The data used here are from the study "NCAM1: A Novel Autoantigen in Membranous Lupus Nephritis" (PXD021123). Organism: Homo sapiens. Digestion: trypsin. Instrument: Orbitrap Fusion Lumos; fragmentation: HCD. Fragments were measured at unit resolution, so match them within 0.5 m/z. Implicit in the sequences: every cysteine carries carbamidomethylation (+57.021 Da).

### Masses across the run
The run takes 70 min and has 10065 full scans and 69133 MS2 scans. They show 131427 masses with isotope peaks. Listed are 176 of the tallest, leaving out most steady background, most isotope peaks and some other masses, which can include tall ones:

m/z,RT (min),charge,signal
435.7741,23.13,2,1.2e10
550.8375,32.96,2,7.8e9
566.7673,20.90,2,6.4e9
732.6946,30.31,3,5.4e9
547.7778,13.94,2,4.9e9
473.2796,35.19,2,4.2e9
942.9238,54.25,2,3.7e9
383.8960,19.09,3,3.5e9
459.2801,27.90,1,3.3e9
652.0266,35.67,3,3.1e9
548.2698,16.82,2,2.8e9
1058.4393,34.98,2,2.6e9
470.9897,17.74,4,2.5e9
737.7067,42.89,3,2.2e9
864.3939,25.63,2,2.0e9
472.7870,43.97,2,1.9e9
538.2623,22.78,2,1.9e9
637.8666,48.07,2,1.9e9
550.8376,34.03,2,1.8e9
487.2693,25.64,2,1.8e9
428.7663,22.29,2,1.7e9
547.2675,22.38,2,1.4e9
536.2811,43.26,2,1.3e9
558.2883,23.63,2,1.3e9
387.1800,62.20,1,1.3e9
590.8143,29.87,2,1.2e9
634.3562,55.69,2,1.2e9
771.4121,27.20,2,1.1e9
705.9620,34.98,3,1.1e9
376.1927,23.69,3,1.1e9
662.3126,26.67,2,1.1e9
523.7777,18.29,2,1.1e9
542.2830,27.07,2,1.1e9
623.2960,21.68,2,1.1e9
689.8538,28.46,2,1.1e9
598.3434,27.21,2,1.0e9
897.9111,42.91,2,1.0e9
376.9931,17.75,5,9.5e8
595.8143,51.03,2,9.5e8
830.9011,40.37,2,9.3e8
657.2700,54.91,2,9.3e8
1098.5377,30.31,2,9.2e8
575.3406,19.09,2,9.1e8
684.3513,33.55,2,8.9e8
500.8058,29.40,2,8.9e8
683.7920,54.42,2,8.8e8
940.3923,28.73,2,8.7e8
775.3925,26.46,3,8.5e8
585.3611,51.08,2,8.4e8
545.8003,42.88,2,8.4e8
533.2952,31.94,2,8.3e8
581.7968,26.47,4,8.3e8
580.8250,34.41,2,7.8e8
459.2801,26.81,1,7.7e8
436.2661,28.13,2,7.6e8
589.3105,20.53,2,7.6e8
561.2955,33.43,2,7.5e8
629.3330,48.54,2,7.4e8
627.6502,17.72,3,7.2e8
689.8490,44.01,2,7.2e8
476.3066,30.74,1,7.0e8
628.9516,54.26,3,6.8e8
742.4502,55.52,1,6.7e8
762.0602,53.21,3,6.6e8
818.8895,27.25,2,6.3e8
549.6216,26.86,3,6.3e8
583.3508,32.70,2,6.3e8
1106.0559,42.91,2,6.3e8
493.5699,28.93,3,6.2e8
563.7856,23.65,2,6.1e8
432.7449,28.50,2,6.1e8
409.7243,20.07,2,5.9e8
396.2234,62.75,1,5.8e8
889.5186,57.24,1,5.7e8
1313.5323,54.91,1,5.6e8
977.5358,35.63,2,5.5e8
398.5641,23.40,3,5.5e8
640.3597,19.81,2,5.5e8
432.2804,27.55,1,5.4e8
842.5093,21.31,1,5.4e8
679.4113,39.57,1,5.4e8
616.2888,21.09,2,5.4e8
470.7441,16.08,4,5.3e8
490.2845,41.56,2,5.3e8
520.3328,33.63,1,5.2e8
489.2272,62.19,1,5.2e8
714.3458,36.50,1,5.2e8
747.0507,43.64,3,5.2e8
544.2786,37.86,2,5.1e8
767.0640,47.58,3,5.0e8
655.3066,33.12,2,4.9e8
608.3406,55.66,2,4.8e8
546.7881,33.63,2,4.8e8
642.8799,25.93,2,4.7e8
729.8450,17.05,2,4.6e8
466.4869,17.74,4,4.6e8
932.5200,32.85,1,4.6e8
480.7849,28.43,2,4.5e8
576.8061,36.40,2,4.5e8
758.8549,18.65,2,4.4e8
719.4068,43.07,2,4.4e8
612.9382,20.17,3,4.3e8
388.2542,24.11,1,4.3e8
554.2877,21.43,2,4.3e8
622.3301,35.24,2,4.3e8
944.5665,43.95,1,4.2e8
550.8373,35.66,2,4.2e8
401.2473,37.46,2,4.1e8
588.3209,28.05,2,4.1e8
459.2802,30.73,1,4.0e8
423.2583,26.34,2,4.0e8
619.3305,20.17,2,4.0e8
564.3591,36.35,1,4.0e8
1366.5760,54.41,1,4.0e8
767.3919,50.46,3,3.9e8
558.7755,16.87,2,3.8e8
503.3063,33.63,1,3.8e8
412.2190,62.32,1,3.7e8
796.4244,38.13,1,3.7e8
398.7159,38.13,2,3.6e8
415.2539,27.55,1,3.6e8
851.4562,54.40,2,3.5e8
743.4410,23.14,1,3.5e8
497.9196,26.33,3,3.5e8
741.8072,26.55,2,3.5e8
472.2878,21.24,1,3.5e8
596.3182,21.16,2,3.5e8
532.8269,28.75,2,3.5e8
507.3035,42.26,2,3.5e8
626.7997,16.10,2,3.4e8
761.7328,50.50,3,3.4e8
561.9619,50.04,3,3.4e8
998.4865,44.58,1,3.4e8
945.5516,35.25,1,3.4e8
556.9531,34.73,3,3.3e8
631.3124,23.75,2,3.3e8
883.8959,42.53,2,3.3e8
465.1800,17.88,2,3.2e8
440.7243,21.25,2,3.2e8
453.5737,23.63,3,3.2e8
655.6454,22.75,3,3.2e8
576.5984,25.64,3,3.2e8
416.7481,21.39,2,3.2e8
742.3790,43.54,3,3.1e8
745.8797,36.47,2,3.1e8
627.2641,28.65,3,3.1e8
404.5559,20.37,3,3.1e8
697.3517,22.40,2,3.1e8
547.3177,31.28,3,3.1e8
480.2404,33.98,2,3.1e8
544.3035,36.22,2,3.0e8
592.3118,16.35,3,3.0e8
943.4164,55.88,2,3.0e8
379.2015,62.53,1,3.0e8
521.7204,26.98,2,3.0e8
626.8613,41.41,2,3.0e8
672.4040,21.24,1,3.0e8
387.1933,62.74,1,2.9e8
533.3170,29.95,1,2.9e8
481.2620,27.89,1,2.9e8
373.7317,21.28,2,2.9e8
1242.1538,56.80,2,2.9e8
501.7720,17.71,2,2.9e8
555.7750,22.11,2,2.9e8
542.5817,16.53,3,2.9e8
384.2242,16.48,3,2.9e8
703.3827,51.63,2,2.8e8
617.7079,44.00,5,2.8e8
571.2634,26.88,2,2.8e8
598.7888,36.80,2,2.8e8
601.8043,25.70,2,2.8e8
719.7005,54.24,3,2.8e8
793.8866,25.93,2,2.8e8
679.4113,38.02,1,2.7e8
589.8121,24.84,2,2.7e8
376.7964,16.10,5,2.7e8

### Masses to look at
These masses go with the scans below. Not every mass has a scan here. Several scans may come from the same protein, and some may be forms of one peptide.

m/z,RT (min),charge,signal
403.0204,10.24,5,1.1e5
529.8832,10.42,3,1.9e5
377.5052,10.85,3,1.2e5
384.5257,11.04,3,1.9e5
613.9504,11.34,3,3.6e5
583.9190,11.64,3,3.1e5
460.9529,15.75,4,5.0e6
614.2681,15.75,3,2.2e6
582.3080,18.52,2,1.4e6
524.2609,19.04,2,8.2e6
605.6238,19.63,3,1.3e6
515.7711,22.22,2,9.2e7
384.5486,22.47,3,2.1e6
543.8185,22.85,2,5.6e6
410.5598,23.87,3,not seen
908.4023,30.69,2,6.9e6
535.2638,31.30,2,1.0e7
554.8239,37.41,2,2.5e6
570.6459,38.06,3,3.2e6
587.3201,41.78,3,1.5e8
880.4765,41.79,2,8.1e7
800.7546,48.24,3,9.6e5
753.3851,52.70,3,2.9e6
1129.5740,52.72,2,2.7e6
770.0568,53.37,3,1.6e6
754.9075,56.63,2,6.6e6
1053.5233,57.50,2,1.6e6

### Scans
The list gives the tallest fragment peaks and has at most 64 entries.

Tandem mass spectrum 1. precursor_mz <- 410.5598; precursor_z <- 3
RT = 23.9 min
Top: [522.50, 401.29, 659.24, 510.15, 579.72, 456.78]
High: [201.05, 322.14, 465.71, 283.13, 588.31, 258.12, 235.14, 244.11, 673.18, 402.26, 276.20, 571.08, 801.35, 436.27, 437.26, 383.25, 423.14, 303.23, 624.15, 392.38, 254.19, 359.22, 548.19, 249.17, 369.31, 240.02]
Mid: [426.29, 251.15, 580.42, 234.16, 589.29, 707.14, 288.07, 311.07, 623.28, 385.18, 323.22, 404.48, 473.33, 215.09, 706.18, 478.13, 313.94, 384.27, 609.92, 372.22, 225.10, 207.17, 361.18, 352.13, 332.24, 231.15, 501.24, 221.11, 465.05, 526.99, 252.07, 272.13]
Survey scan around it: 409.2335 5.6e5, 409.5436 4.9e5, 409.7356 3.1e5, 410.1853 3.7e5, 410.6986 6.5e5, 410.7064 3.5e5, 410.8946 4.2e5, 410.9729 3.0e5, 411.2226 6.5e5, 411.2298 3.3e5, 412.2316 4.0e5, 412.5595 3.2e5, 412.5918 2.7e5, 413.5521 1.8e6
Best hit: ADLEK(me)AWVQR (0.90)
Protein: Spectrin alpha chain, non-erythrocytic 1 (SPTAN1, Q13813)
Ions assigned:
ion	m/z
a3	272.13
y2	303.23
b6++	322.14
y3-NH3	385.18
y6++	401.29
y7++	465.71
y8++	522.50
y9++	579.72
y4	588.31
y4 13C	589.29
y5	659.24
y6	801.35

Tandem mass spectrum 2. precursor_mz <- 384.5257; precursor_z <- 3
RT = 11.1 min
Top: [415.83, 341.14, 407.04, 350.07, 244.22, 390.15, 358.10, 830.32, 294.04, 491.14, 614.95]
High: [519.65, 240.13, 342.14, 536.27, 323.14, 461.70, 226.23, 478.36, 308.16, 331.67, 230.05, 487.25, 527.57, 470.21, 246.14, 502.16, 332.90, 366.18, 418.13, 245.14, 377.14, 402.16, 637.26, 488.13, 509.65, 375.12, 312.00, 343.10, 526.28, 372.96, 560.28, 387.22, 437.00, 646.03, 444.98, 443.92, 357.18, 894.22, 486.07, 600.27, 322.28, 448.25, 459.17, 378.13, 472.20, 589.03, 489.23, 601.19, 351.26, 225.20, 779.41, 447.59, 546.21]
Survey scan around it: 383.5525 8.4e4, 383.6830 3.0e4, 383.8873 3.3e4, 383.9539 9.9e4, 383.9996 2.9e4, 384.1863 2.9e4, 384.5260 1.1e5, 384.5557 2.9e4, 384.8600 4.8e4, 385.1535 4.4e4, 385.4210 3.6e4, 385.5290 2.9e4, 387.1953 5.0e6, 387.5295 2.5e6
Best hit: LGSN(deam)DKEIM(ox)K (0.99)
Protein: Tubulointerstitial nephritis antigen-like (TINAGL1, Q9GZM7)
Ions assigned:
ion	m/z
a3	230.05
y2	294.04
b4 or b7++	372.96
y6++	390.15
y3	407.04
y7++	447.59
y8++	491.14
y9++	519.65
y4	536.27
y6	779.41
y7	894.22

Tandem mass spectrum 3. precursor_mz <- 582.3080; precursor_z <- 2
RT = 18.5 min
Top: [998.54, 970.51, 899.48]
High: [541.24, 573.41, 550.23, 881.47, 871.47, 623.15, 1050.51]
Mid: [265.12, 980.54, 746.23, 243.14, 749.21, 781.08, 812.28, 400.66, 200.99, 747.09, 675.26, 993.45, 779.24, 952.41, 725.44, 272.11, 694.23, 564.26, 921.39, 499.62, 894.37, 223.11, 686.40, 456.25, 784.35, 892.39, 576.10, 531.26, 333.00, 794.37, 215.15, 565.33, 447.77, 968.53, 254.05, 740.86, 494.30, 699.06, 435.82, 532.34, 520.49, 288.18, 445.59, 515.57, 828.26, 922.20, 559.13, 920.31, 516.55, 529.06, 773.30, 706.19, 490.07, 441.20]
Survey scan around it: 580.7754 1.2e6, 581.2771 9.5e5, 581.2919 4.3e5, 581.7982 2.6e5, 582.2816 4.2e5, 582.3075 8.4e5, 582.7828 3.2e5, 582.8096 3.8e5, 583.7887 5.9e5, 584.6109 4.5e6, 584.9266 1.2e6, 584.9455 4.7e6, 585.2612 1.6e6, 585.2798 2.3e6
Best hit: LGTIRPSSSVM(ox) (0.99)
Protein: Tubulointerstitial nephritis antigen-like (TINAGL1, Q9GZM7)
Ions assigned:
ion	m/z
b3-H2O	254.05
y2	265.12
b3	272.11
b5	541.24
parent-H2O++	573.41
y6	623.15
b7	725.44
y7	779.24
b8-H2O	794.37
b9-H2O	881.47
y8	892.39
b9	899.48
a10	970.51
b10-H2O	980.54
y9	993.45
b10	998.54
y10	1050.51

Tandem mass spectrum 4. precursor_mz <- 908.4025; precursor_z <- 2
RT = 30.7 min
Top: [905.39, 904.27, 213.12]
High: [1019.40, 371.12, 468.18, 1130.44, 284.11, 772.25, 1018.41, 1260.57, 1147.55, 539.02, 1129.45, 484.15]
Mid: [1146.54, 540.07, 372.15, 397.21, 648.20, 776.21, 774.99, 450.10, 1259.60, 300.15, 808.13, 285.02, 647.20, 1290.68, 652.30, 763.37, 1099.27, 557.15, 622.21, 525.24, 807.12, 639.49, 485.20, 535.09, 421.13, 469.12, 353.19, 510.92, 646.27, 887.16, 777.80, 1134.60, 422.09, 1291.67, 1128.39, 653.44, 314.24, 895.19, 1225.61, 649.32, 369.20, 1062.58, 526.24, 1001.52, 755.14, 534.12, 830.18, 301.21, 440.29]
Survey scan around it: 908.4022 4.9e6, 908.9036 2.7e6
Best hit: EGSPDALQNPCYIGTHG (0.99)
Protein: Nidogen-1 (NID1, P14543)
Ions assigned:
ion	m/z
y2	213.12
y3	314.24
b4-H2O or y4-H2O	353.19
y4 or b4	371.12
b5-H2O	468.18
b5-H2O 13C	469.12
y5	484.15
y5 13C	485.20
b6	557.15
y6	647.20
b7-H2O	652.30
y14++	772.25
y8	904.27
y9-NH3	1001.52
y9	1018.41
y10-H2O	1128.39
y10-NH3	1129.45
y10	1146.54
y11	1259.60

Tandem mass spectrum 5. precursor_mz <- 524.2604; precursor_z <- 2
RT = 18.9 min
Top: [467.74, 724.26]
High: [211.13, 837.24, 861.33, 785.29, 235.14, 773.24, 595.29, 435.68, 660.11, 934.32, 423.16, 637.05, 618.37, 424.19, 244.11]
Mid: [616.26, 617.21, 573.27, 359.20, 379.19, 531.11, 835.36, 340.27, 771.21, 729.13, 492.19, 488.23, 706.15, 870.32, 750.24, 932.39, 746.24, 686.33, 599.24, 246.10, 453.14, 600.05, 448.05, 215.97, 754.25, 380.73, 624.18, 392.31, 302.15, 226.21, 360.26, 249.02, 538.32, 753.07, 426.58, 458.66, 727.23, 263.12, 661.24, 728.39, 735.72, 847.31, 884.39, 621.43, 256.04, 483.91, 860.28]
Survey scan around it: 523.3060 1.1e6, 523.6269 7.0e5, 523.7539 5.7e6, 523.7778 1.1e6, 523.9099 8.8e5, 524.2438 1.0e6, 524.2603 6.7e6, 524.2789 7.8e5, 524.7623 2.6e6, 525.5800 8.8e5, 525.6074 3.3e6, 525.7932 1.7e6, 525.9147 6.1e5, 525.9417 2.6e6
Best hit: LPLEGN(deam)TM(ox)R (0.95)
Protein: Nidogen-1 (NID1, P14543)
Ions assigned:
ion	m/z
b2	211.13
y3	423.16
b4	453.14
y8-H2O++	458.66
y8++	467.74
b5-H2O	492.19
y4	538.32
y5	595.29
y6	724.26
y7	837.24
y8	934.32

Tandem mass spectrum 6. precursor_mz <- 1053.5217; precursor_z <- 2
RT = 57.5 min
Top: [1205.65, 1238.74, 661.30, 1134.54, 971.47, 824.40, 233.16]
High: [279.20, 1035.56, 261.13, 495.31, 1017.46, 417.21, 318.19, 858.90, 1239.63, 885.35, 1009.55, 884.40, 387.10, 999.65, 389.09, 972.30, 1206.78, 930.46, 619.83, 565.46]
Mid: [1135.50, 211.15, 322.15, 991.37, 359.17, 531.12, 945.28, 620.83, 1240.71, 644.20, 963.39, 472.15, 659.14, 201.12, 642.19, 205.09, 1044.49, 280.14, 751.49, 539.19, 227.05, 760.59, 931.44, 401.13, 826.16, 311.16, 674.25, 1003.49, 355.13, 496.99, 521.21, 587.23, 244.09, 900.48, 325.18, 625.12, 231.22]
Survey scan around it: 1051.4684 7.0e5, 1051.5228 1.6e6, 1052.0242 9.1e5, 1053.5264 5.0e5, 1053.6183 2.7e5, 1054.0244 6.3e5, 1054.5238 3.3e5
Best hit: M(ox)IGVNQELAYFYPELFR (0.99)
Protein: Alpha-S1-casein (CSN1S1, P02662, Bos taurus), a common contaminant
Ions assigned:
ion	m/z
a2	233.16
b2	261.13
b3	318.19
y2	322.15
b4	417.21
b5	531.12
b6-NH3	642.19
y5	661.30
y6	824.40
b8-NH3	884.40
y7	971.47
y7 13C	972.30
parent-H2O++	1044.49
y8	1134.54
y9	1205.65
y9 13C	1206.78

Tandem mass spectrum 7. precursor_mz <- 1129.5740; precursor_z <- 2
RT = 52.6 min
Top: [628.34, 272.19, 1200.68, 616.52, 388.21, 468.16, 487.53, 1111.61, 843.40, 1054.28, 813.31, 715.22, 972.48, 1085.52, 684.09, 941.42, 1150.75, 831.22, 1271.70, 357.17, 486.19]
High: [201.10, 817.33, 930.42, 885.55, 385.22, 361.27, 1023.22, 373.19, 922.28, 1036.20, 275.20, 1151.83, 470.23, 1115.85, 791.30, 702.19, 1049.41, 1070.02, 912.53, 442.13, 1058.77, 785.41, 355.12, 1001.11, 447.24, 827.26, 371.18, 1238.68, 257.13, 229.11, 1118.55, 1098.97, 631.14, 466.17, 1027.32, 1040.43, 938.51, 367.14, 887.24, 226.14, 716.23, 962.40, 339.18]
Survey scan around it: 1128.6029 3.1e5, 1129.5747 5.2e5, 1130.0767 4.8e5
Best hit: EAALTSEEVGADLEQVEVLQK (0.99)
Protein: Spectrin alpha chain, non-erythrocytic 1 (SPTAN1, Q13813)
Ions assigned:
ion	m/z
b2	201.10
y2-H2O	257.13
b3	272.19
y2	275.20
b4-H2O	367.14
b4	385.22
y3	388.21
b5	486.19
y4	487.53
y5	616.52
b7	702.19
y6	715.22
y6 13C	716.23
b8-H2O	813.31
b8	831.22
y7	843.40
b9	930.42
y8	972.48
y9	1085.52
y10	1200.68
y11	1271.70

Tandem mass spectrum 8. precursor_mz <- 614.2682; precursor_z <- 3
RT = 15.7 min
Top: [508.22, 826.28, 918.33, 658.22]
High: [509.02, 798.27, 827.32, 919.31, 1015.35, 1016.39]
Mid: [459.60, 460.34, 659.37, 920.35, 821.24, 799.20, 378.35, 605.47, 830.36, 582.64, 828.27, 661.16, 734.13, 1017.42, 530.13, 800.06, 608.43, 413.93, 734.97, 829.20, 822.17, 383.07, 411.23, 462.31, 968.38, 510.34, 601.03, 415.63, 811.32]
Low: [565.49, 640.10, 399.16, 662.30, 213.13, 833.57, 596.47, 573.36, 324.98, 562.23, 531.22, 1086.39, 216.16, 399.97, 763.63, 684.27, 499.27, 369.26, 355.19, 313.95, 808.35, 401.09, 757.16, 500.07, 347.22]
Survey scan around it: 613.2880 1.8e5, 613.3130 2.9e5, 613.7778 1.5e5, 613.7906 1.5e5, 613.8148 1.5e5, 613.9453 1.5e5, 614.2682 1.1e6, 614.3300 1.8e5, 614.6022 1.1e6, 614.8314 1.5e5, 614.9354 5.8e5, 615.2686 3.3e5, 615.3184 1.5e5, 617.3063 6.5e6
Best hit: ERDEAGPAPPCMMHSR (0.99)
Protein: Tubulointerstitial nephritis antigen-like (TINAGL1, Q9GZM7)
Ions assigned:
ion	m/z
b7++	378.35
b3-H2O	383.07
y3	399.16
y6++	411.23
y7++	459.60
b9++	462.31
y8++	508.22
y4 or b4	530.13
b6	658.22
b6 13C	659.37
y5	661.16
y5 13C	662.30
y6	821.24
y6 13C	822.17
b8	826.28
b8 13C	827.32
y7	918.33
y7 13C	919.31
y8	1015.35
y8 13C	1016.39
y9	1086.39

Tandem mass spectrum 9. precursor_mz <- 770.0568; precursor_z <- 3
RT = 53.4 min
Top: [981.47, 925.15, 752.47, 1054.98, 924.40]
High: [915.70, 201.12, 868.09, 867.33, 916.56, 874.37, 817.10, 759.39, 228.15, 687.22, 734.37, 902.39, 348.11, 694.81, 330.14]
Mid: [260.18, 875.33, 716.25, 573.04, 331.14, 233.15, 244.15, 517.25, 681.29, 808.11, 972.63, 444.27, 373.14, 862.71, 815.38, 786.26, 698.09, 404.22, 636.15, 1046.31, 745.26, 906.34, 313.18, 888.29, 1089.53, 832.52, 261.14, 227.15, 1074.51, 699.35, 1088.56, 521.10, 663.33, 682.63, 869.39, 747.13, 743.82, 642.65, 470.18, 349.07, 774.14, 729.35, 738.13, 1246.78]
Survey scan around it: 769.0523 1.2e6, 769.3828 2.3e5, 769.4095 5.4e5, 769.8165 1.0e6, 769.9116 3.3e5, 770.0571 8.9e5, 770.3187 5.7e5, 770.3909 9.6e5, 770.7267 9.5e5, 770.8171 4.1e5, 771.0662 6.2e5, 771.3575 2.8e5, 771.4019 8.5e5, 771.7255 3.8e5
Best hit: no reliable match

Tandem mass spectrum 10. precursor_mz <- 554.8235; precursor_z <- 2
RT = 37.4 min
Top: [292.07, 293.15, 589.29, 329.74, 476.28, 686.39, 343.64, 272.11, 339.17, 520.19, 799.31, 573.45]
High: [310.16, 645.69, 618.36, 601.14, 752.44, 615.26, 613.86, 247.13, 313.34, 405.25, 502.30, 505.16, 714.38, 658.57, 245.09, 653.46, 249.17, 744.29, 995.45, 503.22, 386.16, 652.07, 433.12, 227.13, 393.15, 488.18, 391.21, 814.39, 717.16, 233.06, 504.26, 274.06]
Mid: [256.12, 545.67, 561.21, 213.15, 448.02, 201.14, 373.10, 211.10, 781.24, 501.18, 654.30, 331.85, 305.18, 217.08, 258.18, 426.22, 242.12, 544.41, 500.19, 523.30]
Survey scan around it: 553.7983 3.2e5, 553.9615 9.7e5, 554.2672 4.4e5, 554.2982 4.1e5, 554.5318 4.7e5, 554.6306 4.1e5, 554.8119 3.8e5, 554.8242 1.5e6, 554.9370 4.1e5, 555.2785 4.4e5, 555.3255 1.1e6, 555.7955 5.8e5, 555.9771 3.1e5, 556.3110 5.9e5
Best hit: IAKYIPIQY (0.99)
Protein: Kappa-casein (CSN3, P02668, Bos taurus), a common contaminant
Ions assigned:
ion	m/z
y2-H2O	292.07
y2	310.16
b3	313.34
y3-H2O	405.25
b4	476.28
y4	520.19
parent-H2O++	545.67
b5	589.29
b6	686.39
b7	799.31
y8	995.45

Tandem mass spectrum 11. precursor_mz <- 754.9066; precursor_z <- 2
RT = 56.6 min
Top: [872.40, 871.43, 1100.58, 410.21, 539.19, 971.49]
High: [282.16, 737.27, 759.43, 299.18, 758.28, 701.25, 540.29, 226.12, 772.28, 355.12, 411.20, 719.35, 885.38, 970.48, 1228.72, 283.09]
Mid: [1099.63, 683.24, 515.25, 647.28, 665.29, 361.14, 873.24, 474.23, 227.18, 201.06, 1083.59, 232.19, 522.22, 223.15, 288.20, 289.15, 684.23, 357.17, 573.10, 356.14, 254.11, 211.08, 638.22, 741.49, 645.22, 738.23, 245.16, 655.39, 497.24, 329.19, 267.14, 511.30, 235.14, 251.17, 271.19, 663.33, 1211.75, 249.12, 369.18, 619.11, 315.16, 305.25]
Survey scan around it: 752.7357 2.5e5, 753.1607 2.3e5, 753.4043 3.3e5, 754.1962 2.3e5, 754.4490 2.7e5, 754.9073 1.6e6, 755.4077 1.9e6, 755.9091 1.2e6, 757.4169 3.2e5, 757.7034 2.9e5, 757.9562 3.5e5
Best hit: KPALGNHHDPAVPR (0.45)
Protein: Amyloid beta A4 precursor protein-binding family B member 1-interacting protein (APBB1IP, Q7Z5R6), if the peptide is right
Ions assigned:
ion	m/z
b2	226.12
y2-H2O	254.11
b4	410.21
y5-NH3 or y9++	522.22
y5	539.19
b9	970.48
y10	1099.63

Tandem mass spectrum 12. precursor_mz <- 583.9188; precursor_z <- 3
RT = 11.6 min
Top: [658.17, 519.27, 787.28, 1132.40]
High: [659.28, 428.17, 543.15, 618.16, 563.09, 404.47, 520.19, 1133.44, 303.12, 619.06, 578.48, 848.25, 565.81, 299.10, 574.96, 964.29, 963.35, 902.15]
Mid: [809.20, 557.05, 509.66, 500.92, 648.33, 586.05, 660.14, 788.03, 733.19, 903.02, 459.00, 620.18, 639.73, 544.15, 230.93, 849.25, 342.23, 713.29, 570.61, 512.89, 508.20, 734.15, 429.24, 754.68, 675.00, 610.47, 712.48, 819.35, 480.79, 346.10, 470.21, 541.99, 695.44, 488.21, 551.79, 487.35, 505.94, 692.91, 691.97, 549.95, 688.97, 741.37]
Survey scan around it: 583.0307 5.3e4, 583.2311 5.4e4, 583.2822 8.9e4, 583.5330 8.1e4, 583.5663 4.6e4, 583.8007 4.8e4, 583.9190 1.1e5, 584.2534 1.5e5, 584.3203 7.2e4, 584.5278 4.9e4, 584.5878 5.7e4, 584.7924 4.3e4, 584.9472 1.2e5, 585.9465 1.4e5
Best hit: RAAEDDEDDDVDTK(fo)K (0.90)
Protein: Prothymosin alpha (PTMA, P06454)
Ions assigned:
ion	m/z
b3	299.10
y2	303.12
b4	428.17
b4 13C	429.24
b9++	509.66
y4	519.27
y4 13C	520.19
b5	543.15
b5 13C	544.15
y5	618.16
b6	658.17
b6 13C	659.28
y6	733.19
b7	787.28
y7	848.25
y7 13C	849.25
y8	963.35
b10	1132.40
b10 13C	1133.44

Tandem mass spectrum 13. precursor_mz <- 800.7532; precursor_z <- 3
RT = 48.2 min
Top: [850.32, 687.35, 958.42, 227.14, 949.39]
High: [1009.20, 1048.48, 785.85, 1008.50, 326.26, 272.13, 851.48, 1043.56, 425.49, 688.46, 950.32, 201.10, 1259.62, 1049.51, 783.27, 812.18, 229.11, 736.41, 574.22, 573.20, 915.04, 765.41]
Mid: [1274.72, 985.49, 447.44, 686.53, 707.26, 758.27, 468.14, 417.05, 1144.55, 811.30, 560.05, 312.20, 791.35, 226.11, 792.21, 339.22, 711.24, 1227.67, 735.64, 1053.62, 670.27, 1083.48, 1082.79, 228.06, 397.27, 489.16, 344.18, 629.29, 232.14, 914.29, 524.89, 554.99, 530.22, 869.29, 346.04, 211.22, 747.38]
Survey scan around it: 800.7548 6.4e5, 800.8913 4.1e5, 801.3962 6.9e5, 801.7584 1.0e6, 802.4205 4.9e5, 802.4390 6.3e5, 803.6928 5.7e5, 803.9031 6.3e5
Relative to scan 7, the neutral mass is about 142.10 Da heavier. The peaks in common include that scan's b2 and b3. Shifted by that mass: that scan's y4 to 629.29 (y5 here), y7 to 985.49 (y8 here), y9 to 1227.67 (y10 here).
Best hit: EAALTSEEVGADLEQVEVLQK(me)K (0.80); alternatively EAALTSEEVGADLEQVEVLQKK(me) (0.05)
The peaks do not settle the modification site.
Protein: Spectrin alpha chain, non-erythrocytic 1 (SPTAN1, Q13813)
Ions assigned for the leading candidate:
ion	m/z
b2	201.10
b3	272.13
y4 or b11++	530.22
b6	573.20
y5	629.29
y13++	736.41
y14++	785.85
y15++	850.32
y17++	958.42
y8	985.49
y18++	1008.50
y10	1227.67

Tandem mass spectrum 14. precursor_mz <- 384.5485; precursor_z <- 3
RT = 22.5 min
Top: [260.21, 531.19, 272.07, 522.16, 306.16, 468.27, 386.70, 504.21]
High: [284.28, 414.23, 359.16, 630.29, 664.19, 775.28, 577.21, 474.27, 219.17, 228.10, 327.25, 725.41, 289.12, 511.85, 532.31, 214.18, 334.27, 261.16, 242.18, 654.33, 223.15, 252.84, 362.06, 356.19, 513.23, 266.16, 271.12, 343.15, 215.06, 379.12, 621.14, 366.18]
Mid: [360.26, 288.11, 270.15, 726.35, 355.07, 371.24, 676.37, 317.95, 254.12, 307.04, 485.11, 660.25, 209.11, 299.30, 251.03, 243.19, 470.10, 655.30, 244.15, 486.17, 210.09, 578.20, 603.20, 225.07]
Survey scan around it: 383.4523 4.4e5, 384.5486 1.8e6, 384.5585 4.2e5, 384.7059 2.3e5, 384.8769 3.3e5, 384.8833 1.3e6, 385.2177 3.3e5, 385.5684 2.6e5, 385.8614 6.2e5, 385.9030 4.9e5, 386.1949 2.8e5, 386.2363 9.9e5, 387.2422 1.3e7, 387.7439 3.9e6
Best hit: ESYK(me)VGDVLK (0.90)
Protein: Complement factor H-related protein 5 (CFHR5, Q9BXR6)
Ions assigned:
ion	m/z
y2	260.21
y5++	266.16
y3	359.16
b3-H2O	362.06
y7++	386.70
y8++	468.27
y4	474.27
b4-H2O	504.21
y9++	511.85
b4	522.16
y5	531.19
y5 13C	532.31
b5-H2O	603.20
y6	630.29
b6-H2O	660.25

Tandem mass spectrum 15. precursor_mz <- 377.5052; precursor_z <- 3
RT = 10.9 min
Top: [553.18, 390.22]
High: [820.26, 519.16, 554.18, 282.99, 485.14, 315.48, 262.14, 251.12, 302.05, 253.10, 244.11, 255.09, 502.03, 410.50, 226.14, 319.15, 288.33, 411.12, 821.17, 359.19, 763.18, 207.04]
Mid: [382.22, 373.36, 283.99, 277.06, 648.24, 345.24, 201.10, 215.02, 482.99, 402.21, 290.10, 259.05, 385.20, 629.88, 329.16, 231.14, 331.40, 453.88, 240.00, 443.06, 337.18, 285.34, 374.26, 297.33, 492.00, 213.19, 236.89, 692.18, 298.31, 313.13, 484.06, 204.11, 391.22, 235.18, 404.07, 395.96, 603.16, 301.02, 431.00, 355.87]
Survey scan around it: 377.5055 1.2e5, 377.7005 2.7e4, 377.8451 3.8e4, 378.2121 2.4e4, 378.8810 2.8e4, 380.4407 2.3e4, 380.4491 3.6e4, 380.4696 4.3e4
Best hit: FYGDEEKDK (0.99)
Protein: Calreticulin (CALR, P27797)
Ions assigned:
ion	m/z
y2	262.14
a2	282.99
y6++	382.22
y3	390.22
y3 13C	391.22
y7++	410.50
y4	519.16
y5	648.24
y6	763.18
y7	820.26
y7 13C	821.17

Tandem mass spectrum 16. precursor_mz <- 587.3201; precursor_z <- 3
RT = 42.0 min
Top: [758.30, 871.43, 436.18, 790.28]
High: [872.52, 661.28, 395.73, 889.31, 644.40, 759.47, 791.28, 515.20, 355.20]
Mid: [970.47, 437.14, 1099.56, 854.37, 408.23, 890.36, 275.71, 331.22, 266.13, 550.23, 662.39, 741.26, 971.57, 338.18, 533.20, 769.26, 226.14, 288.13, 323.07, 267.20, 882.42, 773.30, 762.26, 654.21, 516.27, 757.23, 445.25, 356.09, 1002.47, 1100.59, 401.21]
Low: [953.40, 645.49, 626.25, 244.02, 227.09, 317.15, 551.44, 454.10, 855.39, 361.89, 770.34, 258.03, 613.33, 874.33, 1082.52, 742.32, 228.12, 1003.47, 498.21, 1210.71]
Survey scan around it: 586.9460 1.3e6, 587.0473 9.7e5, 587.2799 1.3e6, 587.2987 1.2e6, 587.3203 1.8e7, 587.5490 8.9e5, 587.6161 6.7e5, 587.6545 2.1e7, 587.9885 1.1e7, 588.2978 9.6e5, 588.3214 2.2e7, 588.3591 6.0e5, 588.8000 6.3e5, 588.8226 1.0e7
Best hit: HQGLPQEVLNENLLR (0.99)
Protein: Alpha-S1-casein (CSN1S1, P02662, Bos taurus), a common contaminant
Ions assigned:
ion	m/z
b2	266.13
y2	288.13
b3	323.07
b6++	331.22
b7++	395.73
y3	401.21
b4 or y7++	436.18
b8++	445.25
y4-NH3	498.21
y4 or b5-H2O	515.20
b5	533.20
y5-H2O	626.25
y5	644.40
y5 13C	645.49
b6	661.28
b6 13C	662.39
y6-NH3	741.26
y6-NH3 13C	742.32
y6	758.30
y6 13C	759.47
b7-NH3	773.30
b7	790.28
b7 13C	791.28
y7-NH3	854.37
y7-NH3 13C	855.39
y7	871.43
y7 13C	872.52
b8	889.31
b8 13C	890.36
y8	970.47
y8 13C	971.57
b9	1002.47
b9 13C	1003.47
y9-NH3	1082.52
y9	1099.56
y9 13C	1100.59

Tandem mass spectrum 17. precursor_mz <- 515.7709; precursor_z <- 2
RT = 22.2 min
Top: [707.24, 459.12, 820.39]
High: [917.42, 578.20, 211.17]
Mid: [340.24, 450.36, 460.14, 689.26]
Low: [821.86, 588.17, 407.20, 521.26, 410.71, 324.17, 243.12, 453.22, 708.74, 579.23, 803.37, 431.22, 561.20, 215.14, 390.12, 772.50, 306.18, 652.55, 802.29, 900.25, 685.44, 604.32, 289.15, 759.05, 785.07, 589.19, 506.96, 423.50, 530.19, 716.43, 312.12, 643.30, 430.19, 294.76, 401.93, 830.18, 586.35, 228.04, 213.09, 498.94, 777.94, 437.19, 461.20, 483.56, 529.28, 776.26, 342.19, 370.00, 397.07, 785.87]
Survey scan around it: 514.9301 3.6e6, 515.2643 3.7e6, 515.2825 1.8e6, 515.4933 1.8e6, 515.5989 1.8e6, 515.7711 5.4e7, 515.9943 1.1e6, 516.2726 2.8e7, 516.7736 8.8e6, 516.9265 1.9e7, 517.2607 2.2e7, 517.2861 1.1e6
Against scan 5, the neutral mass is about 16.98 Da lighter. Shared peaks include scan 5's b2 and b4. Moved by the same mass: that scan's y4 to 521.26, y5 to 578.20, y6 to 707.24, y7 to 820.39, y8 to 917.42.
Best hit: LPLEGNTMR (0.99)
Protein: Nidogen-1 (NID1, P14543)
Ions assigned:
ion	m/z
b2	211.17
b3	324.17
y3	407.20
y7++	410.71
b4	453.22
y8++	459.12
y4	521.26
y5-NH3	561.20
y5	578.20
y5 13C	579.23
y6-H2O	689.26
y6	707.24
y7-NH3	803.37
y7	820.39
y8	917.42

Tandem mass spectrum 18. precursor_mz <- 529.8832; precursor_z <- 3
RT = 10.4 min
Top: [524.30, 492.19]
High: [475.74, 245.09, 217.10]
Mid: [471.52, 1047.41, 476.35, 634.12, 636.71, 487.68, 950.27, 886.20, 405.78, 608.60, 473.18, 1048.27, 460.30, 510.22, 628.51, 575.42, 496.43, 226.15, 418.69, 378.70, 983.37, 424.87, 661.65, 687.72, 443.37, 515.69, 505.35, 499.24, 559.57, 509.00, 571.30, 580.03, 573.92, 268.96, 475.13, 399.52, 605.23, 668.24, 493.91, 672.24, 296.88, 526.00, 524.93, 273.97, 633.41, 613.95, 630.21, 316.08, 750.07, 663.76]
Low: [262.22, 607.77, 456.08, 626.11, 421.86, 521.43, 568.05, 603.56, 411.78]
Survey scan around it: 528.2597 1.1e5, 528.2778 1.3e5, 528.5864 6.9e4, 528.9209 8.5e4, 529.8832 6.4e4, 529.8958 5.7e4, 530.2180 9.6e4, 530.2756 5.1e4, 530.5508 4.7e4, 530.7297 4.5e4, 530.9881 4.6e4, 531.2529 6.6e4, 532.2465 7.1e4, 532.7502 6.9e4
Best hit: DEAGPAPPCM(ox)M(ox)HSR (0.99)
Protein: Tubulointerstitial nephritis antigen-like (TINAGL1, Q9GZM7)
Ions assigned:
ion	m/z
a2	217.10
b2	245.09
y2	262.22
b3	316.08
y7++	475.74
y10++	608.60
y11++	636.71
y12++	672.24
y7	950.27
y8	1047.41
y8 13C	1048.27

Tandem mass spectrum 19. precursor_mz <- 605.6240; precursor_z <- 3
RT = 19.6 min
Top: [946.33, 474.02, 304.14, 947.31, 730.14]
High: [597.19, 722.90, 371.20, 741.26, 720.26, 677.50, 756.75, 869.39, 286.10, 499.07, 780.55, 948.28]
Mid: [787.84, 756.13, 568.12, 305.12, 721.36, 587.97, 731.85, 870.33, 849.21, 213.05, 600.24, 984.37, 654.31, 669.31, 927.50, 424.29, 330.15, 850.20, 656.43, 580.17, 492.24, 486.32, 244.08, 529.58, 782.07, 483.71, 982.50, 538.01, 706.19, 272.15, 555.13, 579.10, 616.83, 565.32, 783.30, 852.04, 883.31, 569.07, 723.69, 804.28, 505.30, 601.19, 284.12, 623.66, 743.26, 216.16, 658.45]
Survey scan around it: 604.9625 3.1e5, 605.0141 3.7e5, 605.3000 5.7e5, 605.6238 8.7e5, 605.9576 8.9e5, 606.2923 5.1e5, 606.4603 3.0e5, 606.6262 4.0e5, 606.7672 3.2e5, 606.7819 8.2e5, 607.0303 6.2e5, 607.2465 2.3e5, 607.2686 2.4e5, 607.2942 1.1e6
Best hit: IK(me)DPDASKPEDWDER (0.80); alternatively IKD(me)PDASKPEDWDER (0.10)
The peaks do not settle the modification site.
Protein: Calreticulin (CALR, P27797)
Ions assigned for the leading candidate:
ion	m/z
y2-H2O	286.10
y2	304.14
b3 or b7++	371.20
y7++	474.02
b9++	483.71
y10++	616.83
b6	654.31
y5	720.26
y5 13C	721.36
y12++	722.90
b7	741.26
y13++	780.55
y6	849.21
b8	869.39
b8 13C	870.33
y7	946.33
y7 13C	947.31

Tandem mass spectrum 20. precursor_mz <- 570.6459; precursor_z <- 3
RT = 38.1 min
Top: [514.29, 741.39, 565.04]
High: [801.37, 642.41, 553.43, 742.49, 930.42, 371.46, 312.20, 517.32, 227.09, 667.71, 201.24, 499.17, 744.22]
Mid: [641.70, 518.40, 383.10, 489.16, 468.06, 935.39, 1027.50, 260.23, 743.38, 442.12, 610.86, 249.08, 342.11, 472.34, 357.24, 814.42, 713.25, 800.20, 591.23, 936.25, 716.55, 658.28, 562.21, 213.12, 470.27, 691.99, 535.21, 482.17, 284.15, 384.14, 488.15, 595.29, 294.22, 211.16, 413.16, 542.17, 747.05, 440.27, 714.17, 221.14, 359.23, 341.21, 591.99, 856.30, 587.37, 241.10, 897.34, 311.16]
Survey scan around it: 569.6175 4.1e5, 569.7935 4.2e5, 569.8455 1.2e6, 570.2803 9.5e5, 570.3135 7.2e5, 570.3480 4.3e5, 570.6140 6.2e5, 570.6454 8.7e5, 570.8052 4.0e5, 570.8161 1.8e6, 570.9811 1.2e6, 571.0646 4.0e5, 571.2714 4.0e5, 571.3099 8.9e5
Best hit: QAEVTFVGHPGN(deam)LVIK (0.98)
Protein: Nidogen-1 (NID1, P14543)
Ions assigned:
ion	m/z
y2	260.23
b3-H2O	311.16
y3-H2O	341.21
y3	359.23
y4	472.34
b11-H2O++	553.43
b11++	562.21
parent-H2O+++	565.04
y5	587.37
y11++	591.23
b6-H2O	658.28
y7	741.39
y7 13C	742.49
y9	935.39

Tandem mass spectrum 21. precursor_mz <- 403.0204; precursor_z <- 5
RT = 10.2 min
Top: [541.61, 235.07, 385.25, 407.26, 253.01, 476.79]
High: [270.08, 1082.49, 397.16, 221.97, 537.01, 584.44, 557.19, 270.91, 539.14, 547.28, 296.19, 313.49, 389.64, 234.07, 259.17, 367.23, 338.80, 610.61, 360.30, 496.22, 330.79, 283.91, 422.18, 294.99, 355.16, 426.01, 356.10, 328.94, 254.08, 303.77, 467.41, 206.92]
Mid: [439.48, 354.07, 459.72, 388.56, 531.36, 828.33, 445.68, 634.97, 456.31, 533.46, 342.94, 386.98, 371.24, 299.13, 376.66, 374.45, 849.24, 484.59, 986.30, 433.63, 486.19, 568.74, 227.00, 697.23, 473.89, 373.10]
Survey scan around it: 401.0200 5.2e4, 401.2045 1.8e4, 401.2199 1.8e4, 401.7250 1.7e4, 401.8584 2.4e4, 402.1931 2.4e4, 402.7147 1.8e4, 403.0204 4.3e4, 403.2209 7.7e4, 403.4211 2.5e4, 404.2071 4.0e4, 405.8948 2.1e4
Best hit: LRPEAQPHPSAGPK(me)PAESK (0.75)
Protein: Tight junction protein 1 (TJP1, Q07157), if the peptide is right
Ions assigned:
ion	m/z
y2	234.07
b2	270.08
b9+++	342.94
b3	367.23
y12+++	407.26
b4	496.22
y5	531.36
y11++	541.61
b10++	557.19
y12++	610.61
y11	1082.49

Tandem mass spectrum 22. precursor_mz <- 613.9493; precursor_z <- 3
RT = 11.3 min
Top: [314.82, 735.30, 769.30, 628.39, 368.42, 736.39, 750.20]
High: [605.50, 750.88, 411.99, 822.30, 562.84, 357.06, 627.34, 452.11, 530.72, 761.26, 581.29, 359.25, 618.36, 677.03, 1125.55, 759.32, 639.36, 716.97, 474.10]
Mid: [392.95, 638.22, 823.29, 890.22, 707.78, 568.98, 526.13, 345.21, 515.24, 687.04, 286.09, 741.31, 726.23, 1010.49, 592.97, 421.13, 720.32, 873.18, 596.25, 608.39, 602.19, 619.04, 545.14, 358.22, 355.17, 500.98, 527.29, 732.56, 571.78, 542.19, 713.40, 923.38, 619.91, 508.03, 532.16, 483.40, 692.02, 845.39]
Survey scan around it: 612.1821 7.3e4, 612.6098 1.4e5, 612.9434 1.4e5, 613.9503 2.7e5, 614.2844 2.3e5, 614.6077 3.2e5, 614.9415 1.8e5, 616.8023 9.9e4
Best hit: ESSPSVQDSTSPGEHPAK (0.99)
Protein: Rho GTPase-activating protein 31 (ARHGAP31, Q2M1Z3)
Ions assigned:
ion	m/z
b3-H2O	286.09
y7++	368.42
y4	452.11
y5	581.29
y12++	627.34
y6	638.22
y13++	677.03
y14++	720.32
y7	735.30
y7 13C	736.39
y15++	769.30
y8	822.30
y8 13C	823.29
y9	923.38
y10	1010.49
y11	1125.55

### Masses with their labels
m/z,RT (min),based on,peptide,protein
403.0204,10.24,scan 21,LRPEAQPHPSAGPK(me)PAESK (uncertain),"TJP1, if the peptide is right"
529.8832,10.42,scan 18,DEAGPAPPCM(ox)M(ox)HSR,TINAGL1
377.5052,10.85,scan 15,FYGDEEKDK,CALR
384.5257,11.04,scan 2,LGSN(deam)DKEIM(ox)K,TINAGL1
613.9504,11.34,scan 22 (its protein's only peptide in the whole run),ESSPSVQDSTSPGEHPAK,ARHGAP31 (rests on one peptide)
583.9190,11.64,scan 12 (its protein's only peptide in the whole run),RAAEDDEDDDVDTK(fo)K,PTMA (rests on one peptide)
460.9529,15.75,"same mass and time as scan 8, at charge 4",ERDEAGPAPPCMMHSR,TINAGL1
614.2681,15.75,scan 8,ERDEAGPAPPCMMHSR,TINAGL1
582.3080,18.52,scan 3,LGTIRPSSSVM(ox),TINAGL1
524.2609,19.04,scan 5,LPLEGN(deam)TM(ox)R,NID1
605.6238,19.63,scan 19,IK(me)DPDASKPEDWDER (site uncertain),CALR
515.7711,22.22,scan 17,LPLEGNTMR,NID1
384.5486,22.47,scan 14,ESYK(me)VGDVLK,CFHR5
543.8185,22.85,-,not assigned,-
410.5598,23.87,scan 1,ADLEK(me)AWVQR,SPTAN1
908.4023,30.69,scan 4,EGSPDALQNPCYIGTHG,NID1
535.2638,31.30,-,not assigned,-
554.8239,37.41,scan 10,IAKYIPIQY,"CSN3 of Bos taurus, a contaminant"
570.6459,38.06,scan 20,QAEVTFVGHPGN(deam)LVIK,NID1
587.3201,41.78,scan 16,HQGLPQEVLNENLLR,"CSN1S1 of Bos taurus, a contaminant"
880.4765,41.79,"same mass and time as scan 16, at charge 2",HQGLPQEVLNENLLR,"CSN1S1 of Bos taurus, a contaminant"
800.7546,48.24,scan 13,EAALTSEEVGADLEQVEVLQK(me)K (site uncertain),SPTAN1
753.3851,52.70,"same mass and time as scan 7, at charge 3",EAALTSEEVGADLEQVEVLQK,SPTAN1
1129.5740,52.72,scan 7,EAALTSEEVGADLEQVEVLQK,SPTAN1
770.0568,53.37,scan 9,not assigned,-
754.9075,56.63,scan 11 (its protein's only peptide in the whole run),KPALGNHHDPAVPR (only a guess),"APBB1IP, if the peptide is right (rests on one peptide)"
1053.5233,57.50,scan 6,M(ox)IGVNQELAYFYPELFR,"CSN1S1 of Bos taurus, a contaminant"

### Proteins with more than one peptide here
- Scans 1, 7 and 13: 3 peptides of Spectrin alpha chain, non-erythrocytic 1 (SPTAN1, Q13813). These scans cover residues 1111-1132 and 1428-1437 of its 2472 residues.
- Scans 2, 3, 8 and 18: 4 peptides of Tubulointerstitial nephritis antigen-like (TINAGL1, Q9GZM7). These scans cover residues 178-188, 299-314 and 346-355 of its 467 residues.
- Scans 4, 5, 17 and 20: 3 peptides of Nidogen-1 (NID1, P14543). These scans cover residues 519-534, 662-678 and 957-965 of its 1247 residues.
- Scans 6 and 16: 2 peptides of Alpha-S1-casein (CSN1S1, P02662, Bos taurus), a common contaminant. These scans cover residues 23-37 and 150-166 of its 214 residues.
- Scans 15 and 19: 2 peptides of Calreticulin (CALR, P27797). These scans cover residues 56-64 and 208-222 of its 417 residues.